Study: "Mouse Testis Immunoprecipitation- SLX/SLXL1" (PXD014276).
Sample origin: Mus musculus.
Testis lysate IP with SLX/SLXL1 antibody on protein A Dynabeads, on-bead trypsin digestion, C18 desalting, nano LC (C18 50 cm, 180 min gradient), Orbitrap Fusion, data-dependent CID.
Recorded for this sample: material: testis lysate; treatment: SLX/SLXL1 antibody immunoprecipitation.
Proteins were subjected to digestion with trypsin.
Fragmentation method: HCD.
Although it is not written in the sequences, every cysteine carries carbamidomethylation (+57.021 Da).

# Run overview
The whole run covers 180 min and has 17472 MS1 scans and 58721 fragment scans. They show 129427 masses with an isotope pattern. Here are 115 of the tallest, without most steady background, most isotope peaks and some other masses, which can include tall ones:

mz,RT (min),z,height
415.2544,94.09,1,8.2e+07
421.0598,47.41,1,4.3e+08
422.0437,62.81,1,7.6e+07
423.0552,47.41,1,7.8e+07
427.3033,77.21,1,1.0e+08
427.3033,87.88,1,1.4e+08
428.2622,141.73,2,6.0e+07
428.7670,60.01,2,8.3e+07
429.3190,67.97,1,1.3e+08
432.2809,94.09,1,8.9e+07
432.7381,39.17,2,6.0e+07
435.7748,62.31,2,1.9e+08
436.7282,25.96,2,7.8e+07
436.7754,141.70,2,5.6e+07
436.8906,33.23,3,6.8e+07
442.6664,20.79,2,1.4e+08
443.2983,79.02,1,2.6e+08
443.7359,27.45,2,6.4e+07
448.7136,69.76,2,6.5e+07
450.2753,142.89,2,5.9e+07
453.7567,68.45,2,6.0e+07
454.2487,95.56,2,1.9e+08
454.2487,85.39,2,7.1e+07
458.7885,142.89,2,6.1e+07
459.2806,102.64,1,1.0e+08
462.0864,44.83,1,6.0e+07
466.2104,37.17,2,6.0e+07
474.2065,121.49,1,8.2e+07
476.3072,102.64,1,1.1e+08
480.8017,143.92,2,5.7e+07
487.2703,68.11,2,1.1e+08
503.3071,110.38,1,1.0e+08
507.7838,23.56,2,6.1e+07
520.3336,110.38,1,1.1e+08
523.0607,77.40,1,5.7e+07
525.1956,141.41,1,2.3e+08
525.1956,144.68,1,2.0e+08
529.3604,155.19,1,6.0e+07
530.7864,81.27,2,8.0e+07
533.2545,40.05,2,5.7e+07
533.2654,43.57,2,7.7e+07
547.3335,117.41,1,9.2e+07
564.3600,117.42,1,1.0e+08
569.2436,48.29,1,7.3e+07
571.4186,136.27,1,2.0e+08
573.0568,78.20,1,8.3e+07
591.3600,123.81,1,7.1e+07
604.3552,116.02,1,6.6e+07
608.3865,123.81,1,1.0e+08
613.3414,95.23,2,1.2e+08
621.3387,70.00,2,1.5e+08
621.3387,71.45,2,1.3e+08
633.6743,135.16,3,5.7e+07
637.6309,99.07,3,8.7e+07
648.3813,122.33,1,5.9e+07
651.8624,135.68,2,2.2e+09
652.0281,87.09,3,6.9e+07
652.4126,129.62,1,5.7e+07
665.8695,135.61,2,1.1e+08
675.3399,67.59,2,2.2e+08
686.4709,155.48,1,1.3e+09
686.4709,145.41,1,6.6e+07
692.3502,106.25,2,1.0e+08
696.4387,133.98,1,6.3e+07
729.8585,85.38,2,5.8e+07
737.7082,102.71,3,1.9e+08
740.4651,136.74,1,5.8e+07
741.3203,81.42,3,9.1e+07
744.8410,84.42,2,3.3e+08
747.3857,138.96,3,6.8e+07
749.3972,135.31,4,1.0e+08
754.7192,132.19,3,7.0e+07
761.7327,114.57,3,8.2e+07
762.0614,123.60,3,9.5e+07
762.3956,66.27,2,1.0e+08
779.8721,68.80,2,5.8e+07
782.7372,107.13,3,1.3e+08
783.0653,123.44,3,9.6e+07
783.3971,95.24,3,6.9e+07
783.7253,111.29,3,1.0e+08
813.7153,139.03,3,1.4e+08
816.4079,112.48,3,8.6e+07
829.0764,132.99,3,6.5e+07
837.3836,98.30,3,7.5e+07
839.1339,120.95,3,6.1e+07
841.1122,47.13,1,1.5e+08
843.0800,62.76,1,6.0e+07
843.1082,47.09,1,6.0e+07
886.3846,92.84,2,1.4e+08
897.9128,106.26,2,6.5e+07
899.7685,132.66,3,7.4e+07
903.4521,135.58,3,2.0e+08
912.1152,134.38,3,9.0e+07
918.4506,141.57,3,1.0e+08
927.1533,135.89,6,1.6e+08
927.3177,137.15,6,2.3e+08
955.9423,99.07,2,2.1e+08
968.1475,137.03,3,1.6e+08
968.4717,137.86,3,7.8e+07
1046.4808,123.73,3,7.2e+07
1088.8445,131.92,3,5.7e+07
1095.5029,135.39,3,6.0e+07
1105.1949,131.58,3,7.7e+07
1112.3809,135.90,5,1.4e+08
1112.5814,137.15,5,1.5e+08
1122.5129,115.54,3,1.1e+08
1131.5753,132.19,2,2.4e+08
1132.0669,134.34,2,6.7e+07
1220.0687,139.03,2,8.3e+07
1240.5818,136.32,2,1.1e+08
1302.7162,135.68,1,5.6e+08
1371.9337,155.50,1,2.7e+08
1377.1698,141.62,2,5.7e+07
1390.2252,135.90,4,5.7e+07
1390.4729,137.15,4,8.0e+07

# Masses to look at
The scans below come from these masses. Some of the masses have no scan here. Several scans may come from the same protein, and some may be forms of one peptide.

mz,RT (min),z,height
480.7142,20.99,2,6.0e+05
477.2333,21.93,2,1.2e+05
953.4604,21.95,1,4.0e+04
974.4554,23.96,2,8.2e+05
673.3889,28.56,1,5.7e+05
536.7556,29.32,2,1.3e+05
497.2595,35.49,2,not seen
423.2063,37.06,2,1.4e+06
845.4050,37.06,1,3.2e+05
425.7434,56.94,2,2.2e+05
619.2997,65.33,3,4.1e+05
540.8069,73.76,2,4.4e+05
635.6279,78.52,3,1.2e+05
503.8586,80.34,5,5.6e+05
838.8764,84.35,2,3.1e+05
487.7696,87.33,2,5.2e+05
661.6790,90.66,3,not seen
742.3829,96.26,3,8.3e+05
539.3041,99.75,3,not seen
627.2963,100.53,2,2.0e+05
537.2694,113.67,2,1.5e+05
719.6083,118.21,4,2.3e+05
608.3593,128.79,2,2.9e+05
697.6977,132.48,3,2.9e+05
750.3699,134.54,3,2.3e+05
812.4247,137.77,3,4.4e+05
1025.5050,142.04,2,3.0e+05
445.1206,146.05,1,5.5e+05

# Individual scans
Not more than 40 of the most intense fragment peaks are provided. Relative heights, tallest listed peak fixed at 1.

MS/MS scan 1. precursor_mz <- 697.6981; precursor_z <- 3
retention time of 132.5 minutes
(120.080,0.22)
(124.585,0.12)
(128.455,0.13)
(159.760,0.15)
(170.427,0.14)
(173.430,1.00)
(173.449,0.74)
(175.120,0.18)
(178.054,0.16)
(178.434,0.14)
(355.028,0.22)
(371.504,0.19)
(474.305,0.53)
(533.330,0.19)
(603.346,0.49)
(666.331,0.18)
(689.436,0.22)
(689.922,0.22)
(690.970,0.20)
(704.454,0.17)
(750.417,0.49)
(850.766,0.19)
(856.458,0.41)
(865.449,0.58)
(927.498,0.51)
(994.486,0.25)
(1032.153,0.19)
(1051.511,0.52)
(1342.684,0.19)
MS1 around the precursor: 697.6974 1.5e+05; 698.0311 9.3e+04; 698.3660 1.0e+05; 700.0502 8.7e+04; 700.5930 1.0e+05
Hits:
* LVLHTYEALGEDFESLVR - 99%
Peak labels:
175.120,y1
474.305,y4
603.346,y5
750.417,y6
865.449,y7
994.486,y8
1051.511,y9
856.458,b7
927.498,b8
120.080,Imm-F

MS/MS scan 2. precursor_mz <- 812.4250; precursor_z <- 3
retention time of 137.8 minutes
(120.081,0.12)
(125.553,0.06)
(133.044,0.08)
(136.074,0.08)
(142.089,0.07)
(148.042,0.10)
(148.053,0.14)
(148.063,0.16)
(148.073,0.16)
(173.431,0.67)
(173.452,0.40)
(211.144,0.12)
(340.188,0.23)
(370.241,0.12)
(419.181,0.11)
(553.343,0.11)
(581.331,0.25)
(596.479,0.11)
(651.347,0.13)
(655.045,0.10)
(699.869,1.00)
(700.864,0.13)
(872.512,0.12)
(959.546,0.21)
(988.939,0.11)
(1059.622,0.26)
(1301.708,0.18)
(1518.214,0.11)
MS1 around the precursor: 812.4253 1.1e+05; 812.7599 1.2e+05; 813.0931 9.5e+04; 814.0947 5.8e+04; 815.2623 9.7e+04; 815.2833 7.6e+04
Hits:
* LMPLEAGIPDPPNMSEELIQLK - 60%
* other - 40%
Peak labels:
872.512,y7
959.546,y8
651.347,y11^2
699.869,y12^2
340.188,PLE internal
581.331,PLEAGI internal

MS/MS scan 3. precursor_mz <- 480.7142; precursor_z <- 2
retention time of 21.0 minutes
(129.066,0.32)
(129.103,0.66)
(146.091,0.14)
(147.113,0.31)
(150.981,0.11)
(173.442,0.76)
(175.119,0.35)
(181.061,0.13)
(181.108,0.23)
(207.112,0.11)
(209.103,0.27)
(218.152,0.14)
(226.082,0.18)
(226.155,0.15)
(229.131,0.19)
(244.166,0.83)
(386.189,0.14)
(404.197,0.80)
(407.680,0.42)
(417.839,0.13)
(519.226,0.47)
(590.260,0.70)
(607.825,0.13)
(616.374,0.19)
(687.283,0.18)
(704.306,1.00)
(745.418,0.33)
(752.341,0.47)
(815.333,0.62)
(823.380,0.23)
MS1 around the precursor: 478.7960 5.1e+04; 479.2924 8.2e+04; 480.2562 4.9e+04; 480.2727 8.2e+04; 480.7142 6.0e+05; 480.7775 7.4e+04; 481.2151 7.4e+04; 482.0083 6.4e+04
Hits:
* GAQNADCPK - 99%
Peak labels:
147.113,y1
244.166,y2
404.197,y3
519.226,y4
590.260,y5
704.306,y6
129.066,b2
129.103,y1-H2O
226.155,y2-H2O
386.189,y3-H2O
687.283,y6-NH3
815.333,y7-NH3
407.680,y7-H2O^2
229.131,a3

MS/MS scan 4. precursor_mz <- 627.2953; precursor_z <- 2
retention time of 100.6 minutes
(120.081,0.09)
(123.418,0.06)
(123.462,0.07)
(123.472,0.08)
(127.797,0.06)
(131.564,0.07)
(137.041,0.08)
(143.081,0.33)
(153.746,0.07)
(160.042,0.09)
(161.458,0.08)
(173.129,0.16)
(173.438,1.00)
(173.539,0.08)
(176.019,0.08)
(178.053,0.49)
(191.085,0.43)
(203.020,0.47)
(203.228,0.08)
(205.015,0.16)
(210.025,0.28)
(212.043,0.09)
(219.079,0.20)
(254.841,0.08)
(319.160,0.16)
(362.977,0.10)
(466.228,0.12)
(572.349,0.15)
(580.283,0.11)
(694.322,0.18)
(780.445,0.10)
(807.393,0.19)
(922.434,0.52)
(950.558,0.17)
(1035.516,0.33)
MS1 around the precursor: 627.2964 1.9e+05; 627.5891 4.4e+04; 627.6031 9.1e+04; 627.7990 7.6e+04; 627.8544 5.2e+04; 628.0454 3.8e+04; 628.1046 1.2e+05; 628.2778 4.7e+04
Hits:
* SMIDLNNFDGK - 99%
Peak labels:
319.160,y3
466.228,y4
580.283,y5
694.322,y6
807.393,y7
922.434,y8
1035.516,y9
219.079,b2
191.085,a2
120.081,Imm-F

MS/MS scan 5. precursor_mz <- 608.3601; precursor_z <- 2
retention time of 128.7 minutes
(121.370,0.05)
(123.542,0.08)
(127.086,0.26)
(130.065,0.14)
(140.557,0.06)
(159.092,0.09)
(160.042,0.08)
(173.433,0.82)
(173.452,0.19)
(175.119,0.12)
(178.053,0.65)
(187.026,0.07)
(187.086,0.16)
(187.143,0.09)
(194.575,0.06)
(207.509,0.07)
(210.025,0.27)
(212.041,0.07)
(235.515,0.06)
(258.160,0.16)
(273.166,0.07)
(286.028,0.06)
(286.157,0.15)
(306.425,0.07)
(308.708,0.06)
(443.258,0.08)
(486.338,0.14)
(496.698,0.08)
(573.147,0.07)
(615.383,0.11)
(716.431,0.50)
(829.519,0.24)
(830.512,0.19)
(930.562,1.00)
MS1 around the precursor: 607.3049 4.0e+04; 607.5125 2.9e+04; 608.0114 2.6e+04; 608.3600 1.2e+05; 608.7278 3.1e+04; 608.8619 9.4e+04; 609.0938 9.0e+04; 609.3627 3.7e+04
Hits:
* VWTLTEVLVR - 99%
Peak labels:
175.119,y1
486.338,y4
615.383,y5
716.431,y6
829.519,y7
930.562,y8
286.157,b2
258.160,a2
159.092,Imm-W

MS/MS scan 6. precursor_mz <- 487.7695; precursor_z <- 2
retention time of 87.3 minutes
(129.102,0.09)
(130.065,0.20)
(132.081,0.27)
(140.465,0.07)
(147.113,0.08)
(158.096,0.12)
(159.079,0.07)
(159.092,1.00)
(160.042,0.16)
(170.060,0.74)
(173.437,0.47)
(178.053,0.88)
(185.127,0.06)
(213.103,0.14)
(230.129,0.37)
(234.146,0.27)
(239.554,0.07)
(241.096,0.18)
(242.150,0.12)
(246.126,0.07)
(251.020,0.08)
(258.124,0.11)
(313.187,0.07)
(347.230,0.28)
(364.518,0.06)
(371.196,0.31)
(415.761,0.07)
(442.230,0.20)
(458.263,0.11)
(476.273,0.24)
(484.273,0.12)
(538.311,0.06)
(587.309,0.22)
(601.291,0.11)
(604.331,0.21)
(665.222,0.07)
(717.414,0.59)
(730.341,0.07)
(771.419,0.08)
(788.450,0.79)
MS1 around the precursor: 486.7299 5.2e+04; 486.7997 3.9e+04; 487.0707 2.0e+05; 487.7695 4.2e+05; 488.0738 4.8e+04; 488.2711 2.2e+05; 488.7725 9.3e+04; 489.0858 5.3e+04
Hits:
* WALQELSK - 99%
Peak labels:
147.113,y1
234.146,y2
347.230,y3
476.273,y4
604.331,y5
717.414,y6
788.450,y7
258.124,b2
129.102,y1-H2O
458.263,y4-H2O
587.309,y5-NH3
771.419,y7-NH3
230.129,a2
242.150,LQ internal
313.187,ALQ internal
371.196,LQE internal
442.230,ALQE internal
159.092,Imm-W

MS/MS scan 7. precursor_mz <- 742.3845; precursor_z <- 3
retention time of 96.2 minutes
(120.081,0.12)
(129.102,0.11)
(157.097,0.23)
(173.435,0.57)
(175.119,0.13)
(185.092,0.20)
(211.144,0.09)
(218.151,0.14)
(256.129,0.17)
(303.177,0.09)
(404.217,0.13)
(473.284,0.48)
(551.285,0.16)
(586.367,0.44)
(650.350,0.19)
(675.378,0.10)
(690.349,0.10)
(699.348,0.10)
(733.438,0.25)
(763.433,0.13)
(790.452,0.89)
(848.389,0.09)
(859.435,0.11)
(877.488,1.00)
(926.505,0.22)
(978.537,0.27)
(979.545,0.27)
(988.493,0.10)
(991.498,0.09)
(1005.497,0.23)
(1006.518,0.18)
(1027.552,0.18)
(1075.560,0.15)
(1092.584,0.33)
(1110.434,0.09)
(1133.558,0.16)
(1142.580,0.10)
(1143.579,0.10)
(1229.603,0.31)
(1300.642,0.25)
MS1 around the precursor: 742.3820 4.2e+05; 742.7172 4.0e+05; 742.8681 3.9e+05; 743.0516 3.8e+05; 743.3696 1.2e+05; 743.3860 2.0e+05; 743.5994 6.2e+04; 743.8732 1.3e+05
Hits:
* LPIHDVDSQQNTSGFLGLQR - 99%
Peak labels:
175.119,y1
303.177,y2
473.284,y4
586.367,y5
733.438,y6
790.452,y7
877.488,y8
978.537,y9
1092.584,y10
211.144,b2
675.378,b6
1005.497,b9
1133.558,b10
1075.560,y10-NH3
859.435,b8-H2O
120.081,Imm-F
979.545,y9 isotope

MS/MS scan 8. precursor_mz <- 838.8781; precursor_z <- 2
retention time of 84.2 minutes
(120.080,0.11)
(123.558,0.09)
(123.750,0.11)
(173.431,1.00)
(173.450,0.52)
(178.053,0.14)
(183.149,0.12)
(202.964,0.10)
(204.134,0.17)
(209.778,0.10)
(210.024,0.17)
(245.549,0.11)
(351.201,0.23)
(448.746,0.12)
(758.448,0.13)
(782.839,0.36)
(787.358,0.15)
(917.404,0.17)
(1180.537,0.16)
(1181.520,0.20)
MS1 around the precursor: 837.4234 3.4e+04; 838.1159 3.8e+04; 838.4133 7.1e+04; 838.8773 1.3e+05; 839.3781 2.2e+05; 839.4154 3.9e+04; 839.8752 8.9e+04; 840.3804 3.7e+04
Hits:
* LPNGDTYEGSYEFGK - 90%
Peak labels:
204.134,y2
351.201,y3
787.358,y7
1180.537,y10
183.149,a2
120.080,Imm-F

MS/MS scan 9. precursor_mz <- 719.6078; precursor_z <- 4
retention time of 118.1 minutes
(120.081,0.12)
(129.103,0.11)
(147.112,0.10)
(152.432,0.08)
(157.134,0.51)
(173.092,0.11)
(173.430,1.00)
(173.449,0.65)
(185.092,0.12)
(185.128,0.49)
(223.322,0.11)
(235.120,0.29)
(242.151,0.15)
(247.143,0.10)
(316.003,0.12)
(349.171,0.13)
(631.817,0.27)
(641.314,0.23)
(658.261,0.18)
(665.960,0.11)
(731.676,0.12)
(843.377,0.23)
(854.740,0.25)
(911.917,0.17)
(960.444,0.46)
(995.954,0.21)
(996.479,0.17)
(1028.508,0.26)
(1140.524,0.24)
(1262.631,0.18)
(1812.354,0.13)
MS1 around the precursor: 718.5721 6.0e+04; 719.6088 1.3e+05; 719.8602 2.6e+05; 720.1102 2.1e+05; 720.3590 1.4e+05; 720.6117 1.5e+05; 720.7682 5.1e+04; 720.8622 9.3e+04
Hits:
* ALLQTASSLAPHMYEPHFNFATVSDK - 90%
Peak labels:
147.112,y1
349.171,y3
1028.508,y9
1262.631,y11
631.817,y11^2
843.377,y14^2
911.917,y15^2
960.444,y16^2
995.954,y17^2
185.128,b2
129.103,y1-H2O
157.134,a2
173.092,TA internal
235.120,PH internal
242.151,LQ internal
120.081,Imm-F

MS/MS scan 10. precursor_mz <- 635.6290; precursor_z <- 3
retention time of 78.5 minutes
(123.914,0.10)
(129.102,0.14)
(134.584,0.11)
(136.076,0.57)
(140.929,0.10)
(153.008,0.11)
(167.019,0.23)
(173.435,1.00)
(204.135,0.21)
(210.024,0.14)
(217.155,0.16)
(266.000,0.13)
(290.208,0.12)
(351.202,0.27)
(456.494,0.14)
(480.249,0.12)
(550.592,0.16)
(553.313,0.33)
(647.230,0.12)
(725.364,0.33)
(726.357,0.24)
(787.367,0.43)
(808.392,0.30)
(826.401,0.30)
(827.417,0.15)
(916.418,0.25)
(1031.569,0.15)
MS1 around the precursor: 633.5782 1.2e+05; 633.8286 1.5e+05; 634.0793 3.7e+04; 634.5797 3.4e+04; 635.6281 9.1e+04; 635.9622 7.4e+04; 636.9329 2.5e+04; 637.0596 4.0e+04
Relative to scan 8, the neutral mass is about 228.12 Da heavier. The peaks in common include that scan's y2, y3 and y7.
Hits:
* ARLPN[Deamidated]GDTYEGSYEFGK - 95%
Peak labels:
204.135,y2
351.202,y3
480.249,y4
787.367,y7
916.418,y8
553.313,b5
725.364,b7
826.401,b8
129.102,y1-H2O
808.392,b8-H2O
136.076,Imm-Y

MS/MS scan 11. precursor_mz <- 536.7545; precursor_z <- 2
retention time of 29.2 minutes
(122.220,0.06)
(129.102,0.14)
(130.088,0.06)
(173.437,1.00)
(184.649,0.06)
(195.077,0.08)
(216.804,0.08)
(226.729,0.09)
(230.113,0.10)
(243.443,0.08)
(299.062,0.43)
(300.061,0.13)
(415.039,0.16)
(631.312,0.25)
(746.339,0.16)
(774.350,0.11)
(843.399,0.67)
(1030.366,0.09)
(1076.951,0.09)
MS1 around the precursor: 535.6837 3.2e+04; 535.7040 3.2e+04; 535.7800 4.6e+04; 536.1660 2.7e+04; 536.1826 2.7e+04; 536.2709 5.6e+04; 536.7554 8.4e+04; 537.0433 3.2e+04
Hits:
* TQPDVQDGGR - 90%
Peak labels:
631.312,y6
746.339,y7
843.399,y8
230.113,b2

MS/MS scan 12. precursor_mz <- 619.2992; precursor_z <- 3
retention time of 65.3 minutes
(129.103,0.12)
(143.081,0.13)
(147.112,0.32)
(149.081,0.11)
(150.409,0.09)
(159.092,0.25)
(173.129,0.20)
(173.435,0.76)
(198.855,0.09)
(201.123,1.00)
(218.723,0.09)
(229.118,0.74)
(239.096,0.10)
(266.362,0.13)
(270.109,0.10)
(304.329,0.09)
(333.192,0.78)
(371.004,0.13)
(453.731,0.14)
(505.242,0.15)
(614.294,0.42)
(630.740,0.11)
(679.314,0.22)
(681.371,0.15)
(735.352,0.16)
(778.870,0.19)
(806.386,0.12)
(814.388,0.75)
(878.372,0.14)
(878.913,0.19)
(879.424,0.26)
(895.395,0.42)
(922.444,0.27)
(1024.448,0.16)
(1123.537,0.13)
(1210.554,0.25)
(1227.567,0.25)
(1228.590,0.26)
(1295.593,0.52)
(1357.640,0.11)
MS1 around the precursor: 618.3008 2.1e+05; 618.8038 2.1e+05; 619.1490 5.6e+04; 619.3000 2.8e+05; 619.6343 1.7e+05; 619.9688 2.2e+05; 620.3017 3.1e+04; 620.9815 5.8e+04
Hits:
* VEASIEPERNPEGDWK - 99%
Peak labels:
147.112,y1
333.192,y2
505.242,y4
1227.567,y10
614.294,y10^2
735.352,y12^2
778.870,y13^2
814.388,y14^2
878.913,y15^2
229.118,b2
129.103,y1-H2O
1210.554,y10-NH3
201.123,a2
159.092,Imm-W

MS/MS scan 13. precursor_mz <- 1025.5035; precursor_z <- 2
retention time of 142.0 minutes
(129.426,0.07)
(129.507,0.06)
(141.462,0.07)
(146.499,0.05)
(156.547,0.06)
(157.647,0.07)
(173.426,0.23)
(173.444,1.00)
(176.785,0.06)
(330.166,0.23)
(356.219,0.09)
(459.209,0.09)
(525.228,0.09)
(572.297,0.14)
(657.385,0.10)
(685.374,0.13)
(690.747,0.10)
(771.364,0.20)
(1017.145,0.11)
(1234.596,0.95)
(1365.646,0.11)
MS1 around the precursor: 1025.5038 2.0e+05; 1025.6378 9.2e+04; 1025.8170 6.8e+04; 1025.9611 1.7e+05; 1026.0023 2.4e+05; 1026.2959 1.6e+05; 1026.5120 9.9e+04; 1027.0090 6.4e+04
Hits:
* TDLLELMPPSQDFVWMK - 90%
Peak labels:
1234.596,y10
1365.646,y11
330.166,b3
572.297,b5
685.374,b6
657.385,a6
356.219,LLE internal
525.228,PPSQD internal

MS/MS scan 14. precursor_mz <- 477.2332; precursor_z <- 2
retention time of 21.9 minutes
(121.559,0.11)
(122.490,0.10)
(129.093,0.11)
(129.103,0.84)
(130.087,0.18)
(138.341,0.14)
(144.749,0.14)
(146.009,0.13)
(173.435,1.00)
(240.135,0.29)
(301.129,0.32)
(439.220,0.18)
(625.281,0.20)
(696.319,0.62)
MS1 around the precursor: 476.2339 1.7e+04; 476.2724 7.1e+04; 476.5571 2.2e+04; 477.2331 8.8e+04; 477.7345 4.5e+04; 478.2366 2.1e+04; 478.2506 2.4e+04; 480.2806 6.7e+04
Hits:
* EKADAYEK - 90%
Peak labels:
439.220,y3
625.281,y5
696.319,y6
129.103,y1-H2O
130.087,y1-NH3
240.135,b2-H2O

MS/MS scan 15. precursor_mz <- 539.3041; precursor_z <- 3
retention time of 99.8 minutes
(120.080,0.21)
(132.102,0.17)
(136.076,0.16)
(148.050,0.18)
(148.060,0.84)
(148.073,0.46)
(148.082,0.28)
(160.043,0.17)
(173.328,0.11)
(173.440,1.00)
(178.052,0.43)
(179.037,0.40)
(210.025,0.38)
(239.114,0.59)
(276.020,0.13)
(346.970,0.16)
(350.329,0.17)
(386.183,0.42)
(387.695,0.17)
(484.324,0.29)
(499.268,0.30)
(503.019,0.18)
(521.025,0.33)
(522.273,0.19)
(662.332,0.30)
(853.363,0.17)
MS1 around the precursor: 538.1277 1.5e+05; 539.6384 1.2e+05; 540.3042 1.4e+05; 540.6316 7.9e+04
Hits:
* THFLYILRPSQQL - 90%
Peak labels:
132.102,y1
239.114,b2
386.183,b3
499.268,b4
662.332,b5
120.080,Imm-F
136.076,Imm-Y

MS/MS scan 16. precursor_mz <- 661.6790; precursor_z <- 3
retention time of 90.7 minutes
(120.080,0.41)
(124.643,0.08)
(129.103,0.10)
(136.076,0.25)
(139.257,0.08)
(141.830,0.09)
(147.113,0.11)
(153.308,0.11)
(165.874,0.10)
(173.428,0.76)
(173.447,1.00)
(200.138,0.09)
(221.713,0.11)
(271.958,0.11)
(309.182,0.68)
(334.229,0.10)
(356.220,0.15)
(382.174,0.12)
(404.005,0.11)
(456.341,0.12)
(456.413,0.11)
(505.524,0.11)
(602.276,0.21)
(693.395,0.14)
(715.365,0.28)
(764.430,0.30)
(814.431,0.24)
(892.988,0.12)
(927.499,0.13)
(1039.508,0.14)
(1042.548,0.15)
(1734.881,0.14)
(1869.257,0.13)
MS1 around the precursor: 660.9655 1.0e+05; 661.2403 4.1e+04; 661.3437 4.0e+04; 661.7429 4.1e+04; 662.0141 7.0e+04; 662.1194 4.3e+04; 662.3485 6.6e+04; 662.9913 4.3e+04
Hits:
* KEENTLVQNYAAQYIAK - 90%
Peak labels:
147.113,y1
693.395,y6
764.430,y7
927.499,y8
602.276,b5
715.365,b6
814.431,b7
129.103,y1-H2O
200.138,y2-H2O
1039.508,b9-NH3
136.076,Imm-Y

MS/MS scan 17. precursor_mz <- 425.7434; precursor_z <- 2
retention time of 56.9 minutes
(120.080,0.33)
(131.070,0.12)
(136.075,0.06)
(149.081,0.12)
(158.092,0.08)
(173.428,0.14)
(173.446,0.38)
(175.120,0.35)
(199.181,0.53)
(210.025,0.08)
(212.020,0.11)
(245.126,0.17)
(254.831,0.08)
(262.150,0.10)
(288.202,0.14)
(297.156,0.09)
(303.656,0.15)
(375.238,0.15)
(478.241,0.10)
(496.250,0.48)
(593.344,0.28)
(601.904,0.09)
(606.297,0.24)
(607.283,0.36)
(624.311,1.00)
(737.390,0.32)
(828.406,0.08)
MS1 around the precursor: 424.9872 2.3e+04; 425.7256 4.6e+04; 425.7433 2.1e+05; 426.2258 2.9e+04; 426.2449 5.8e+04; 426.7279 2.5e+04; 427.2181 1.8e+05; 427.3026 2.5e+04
Hits:
* LLQSFSR - 99%
Peak labels:
175.120,y1
262.150,y2
496.250,y4
624.311,y5
737.390,y6
158.092,y1-NH3
245.126,y2-NH3
478.241,y4-H2O
606.297,y5-H2O
607.283,y5-NH3
303.656,y5-H2O^2
199.181,a2
120.080,Imm-F

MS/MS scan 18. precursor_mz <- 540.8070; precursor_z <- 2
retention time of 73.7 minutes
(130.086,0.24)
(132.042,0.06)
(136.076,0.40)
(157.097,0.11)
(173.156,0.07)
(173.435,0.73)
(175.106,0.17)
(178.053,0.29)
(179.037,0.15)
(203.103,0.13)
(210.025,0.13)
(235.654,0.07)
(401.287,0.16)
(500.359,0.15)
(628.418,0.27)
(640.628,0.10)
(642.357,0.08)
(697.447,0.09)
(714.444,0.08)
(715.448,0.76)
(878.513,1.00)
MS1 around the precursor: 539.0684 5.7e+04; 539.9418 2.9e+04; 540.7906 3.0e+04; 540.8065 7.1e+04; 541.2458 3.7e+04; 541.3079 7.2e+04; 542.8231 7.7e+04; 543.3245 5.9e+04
Hits:
* TTYSQVLLR - 99%
Peak labels:
401.287,y3
500.359,y4
628.418,y5
715.448,y6
878.513,y7
203.103,b2
175.106,a2
136.076,Imm-Y

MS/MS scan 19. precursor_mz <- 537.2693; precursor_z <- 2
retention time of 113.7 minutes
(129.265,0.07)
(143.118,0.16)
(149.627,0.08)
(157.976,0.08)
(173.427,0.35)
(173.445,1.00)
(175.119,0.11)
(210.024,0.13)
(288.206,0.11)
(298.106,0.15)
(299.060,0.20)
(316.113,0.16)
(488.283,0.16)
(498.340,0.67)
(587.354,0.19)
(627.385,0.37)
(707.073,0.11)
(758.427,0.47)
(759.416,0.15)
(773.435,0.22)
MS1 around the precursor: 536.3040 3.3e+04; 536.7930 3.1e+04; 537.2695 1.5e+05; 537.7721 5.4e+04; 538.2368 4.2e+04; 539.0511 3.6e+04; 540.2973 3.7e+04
Hits:
* [Acetyl]-GSEMEPLLR - 99%
Peak labels:
175.119,y1
288.206,y2
498.340,y4
627.385,y5
758.427,y6
316.113,b3
298.106,b3-H2O

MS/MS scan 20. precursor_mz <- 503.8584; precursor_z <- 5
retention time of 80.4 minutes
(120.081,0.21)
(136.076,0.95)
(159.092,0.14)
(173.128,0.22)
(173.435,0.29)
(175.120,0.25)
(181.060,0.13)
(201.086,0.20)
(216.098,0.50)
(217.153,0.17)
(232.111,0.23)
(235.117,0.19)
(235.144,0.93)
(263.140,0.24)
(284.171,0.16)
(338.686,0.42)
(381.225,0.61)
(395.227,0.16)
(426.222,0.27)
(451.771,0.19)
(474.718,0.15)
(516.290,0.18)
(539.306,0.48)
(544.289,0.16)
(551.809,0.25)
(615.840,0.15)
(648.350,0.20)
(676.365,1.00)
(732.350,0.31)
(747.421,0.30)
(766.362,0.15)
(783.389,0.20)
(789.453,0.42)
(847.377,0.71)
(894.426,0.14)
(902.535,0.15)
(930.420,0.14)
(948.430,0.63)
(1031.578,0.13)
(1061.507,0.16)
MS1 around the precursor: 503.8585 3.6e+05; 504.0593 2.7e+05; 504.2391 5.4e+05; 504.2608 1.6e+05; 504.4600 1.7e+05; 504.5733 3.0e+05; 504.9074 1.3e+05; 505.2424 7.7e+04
Hits:
* YVGTWVHGQQEGAAELIHLNHR - 90%
Peak labels:
175.120,y1
426.222,y3
539.306,y4
676.365,y5
338.686,y5^2
789.453,y6
395.227,y6^2
902.535,y7
451.771,y7^2
1031.578,y8
516.290,y8^2
551.809,y9^2
615.840,y11^2
263.140,b2
235.144,a2
201.086,AE internal
136.076,Imm-Y
159.092,Imm-W

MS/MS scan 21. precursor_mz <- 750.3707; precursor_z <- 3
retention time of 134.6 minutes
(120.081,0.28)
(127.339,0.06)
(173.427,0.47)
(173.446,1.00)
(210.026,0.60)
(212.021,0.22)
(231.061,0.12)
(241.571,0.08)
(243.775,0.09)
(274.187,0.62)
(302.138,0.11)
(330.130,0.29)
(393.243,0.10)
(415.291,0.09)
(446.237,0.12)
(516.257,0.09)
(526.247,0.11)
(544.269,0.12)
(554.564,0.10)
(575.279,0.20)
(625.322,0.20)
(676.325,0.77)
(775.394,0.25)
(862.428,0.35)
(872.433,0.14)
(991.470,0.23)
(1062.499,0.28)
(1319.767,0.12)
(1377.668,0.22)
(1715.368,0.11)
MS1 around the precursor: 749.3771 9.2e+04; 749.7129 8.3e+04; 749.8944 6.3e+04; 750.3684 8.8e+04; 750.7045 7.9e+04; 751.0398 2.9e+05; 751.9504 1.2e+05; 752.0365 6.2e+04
Hits:
* NDVITVQTPAFAESVTEGDVR with an M+1 precursor - 90%
Peak labels:
274.187,y2
446.237,y4
575.279,y5
676.325,y6
775.394,y7
862.428,y8
991.470,y9
1062.499,y10
1377.668,y13
526.247,b5-NH3
625.322,b6-NH3
120.081,Imm-F

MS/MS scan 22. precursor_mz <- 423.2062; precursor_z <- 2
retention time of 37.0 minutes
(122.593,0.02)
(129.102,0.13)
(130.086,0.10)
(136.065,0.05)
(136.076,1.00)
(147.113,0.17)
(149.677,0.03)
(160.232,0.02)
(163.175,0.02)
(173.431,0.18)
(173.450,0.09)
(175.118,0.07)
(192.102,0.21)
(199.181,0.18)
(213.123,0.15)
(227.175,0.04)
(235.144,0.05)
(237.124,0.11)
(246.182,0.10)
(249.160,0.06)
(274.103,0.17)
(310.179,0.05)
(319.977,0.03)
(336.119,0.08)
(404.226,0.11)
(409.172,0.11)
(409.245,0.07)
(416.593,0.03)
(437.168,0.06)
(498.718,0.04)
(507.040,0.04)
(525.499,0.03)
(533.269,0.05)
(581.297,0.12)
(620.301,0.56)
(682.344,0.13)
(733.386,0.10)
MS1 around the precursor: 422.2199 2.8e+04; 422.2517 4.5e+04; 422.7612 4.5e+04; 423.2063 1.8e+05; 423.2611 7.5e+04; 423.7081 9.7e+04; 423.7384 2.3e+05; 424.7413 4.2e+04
Hits:
* YTGDYVK - 99%
Peak labels:
147.113,y1
246.182,y2
409.245,y3
581.297,y5
682.344,y6
437.168,b4
129.102,y1-H2O
130.086,y1-NH3
237.124,a2
409.172,a4
274.103,TGD internal
336.119,GDY internal
136.076,Imm-Y

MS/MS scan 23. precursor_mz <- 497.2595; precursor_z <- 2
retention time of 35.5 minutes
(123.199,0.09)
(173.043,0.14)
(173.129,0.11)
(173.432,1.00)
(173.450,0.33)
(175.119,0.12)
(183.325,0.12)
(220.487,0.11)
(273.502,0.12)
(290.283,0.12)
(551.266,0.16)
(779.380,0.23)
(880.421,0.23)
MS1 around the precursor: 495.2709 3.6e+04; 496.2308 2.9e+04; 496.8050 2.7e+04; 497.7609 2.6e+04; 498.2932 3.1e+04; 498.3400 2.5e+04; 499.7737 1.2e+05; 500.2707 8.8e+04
Hits:
* ITVESTDTK - 90%
Peak labels:
551.266,y5
779.380,y7
880.421,y8

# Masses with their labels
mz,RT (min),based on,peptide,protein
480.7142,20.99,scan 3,GAQNADCPK,Asrgl1
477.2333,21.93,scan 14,EKADAYEK,Mtx1
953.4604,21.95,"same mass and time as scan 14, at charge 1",EKADAYEK,Mtx1
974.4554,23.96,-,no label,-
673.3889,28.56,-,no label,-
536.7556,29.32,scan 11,TQPDVQDGGR,Dkkl1
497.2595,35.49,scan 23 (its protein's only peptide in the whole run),ITVESTDTK,Pwwp3b (rests on one peptide)
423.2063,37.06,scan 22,YTGDYVK,Rsph1
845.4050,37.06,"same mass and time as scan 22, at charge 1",YTGDYVK,Rsph1
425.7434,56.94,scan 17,LLQSFSR,Dkkl1
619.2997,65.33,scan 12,VEASIEPERNPEGDWK,Dkkl1
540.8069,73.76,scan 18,TTYSQVLLR,Haus4
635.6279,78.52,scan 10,ARLPN[Deamidated]GDTYEGSYEFGK,Rsph1
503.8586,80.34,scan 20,YVGTWVHGQQEGAAELIHLNHR,Rsph1
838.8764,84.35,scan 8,LPNGDTYEGSYEFGK,Rsph1
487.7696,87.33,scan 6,WALQELSK,Haus4
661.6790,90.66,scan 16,KEENTLVQNYAAQYIAK,Btaf1
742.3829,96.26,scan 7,LPIHDVDSQQNTSGFLGLQR,Dkkl1
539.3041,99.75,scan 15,THFLYILRPSQQL,Dkkl1
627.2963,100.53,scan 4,SMIDLNNFDGK,Btaf1
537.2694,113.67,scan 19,[Acetyl]-GSEMEPLLR,Ttc8
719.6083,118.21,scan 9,ALLQTASSLAPHMYEPHFNFATVSDK,Ttc8
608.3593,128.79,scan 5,VWTLTEVLVR,Haus4
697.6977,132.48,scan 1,LVLHTYEALGEDFESLVR,Haus4
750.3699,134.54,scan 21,NDVITVQTPAFAESVTEGDVR with an M+1 precursor,Dlst
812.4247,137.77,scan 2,LMPLEAGIPDPPNMSEELIQLK (uncertain),"Btaf1, if the peptide is right"
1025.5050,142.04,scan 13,TDLLELMPPSQDFVWMK,Haus4
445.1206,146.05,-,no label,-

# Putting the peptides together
- Scans 1, 5, 6, 13 and 18: 5 peptides of HAUS augmin-like complex subunit 4 (Haus4, Q8BFT2). These scans cover residues 145-161, 199-208, 232-240, 322-339 and 353-360 of its 363 residues.
- Scans 4 and 16: 2 peptides of B-TFIID TATA-box binding protein associated factor 1 (Btaf1, E9QAE3). These scans cover residues 886-902 and 1058-1068 of its 1848 residues. Scan 2 may belong here too.
- Scans 7, 11, 12, 15 and 17: 5 peptides of Dickkopf-like protein 1 (Dkkl1, Q9QZL9). These scans cover residues 21-47, 113-128, 167-176 and 218-230 of its 230 residues.
- Scans 8, 10, 20 and 22: 4 peptides of Radial spoke head 1 homolog (Rsph1, Q8VIG3). These scans cover residues 36-52, 67-73 and 137-158 of its 301 residues.
- Scans 9 and 19: 2 peptides of Tetratricopeptide repeat protein 8 (Ttc8, Q8VD72). These scans cover residues 2-10 and 452-477 of its 515 residues.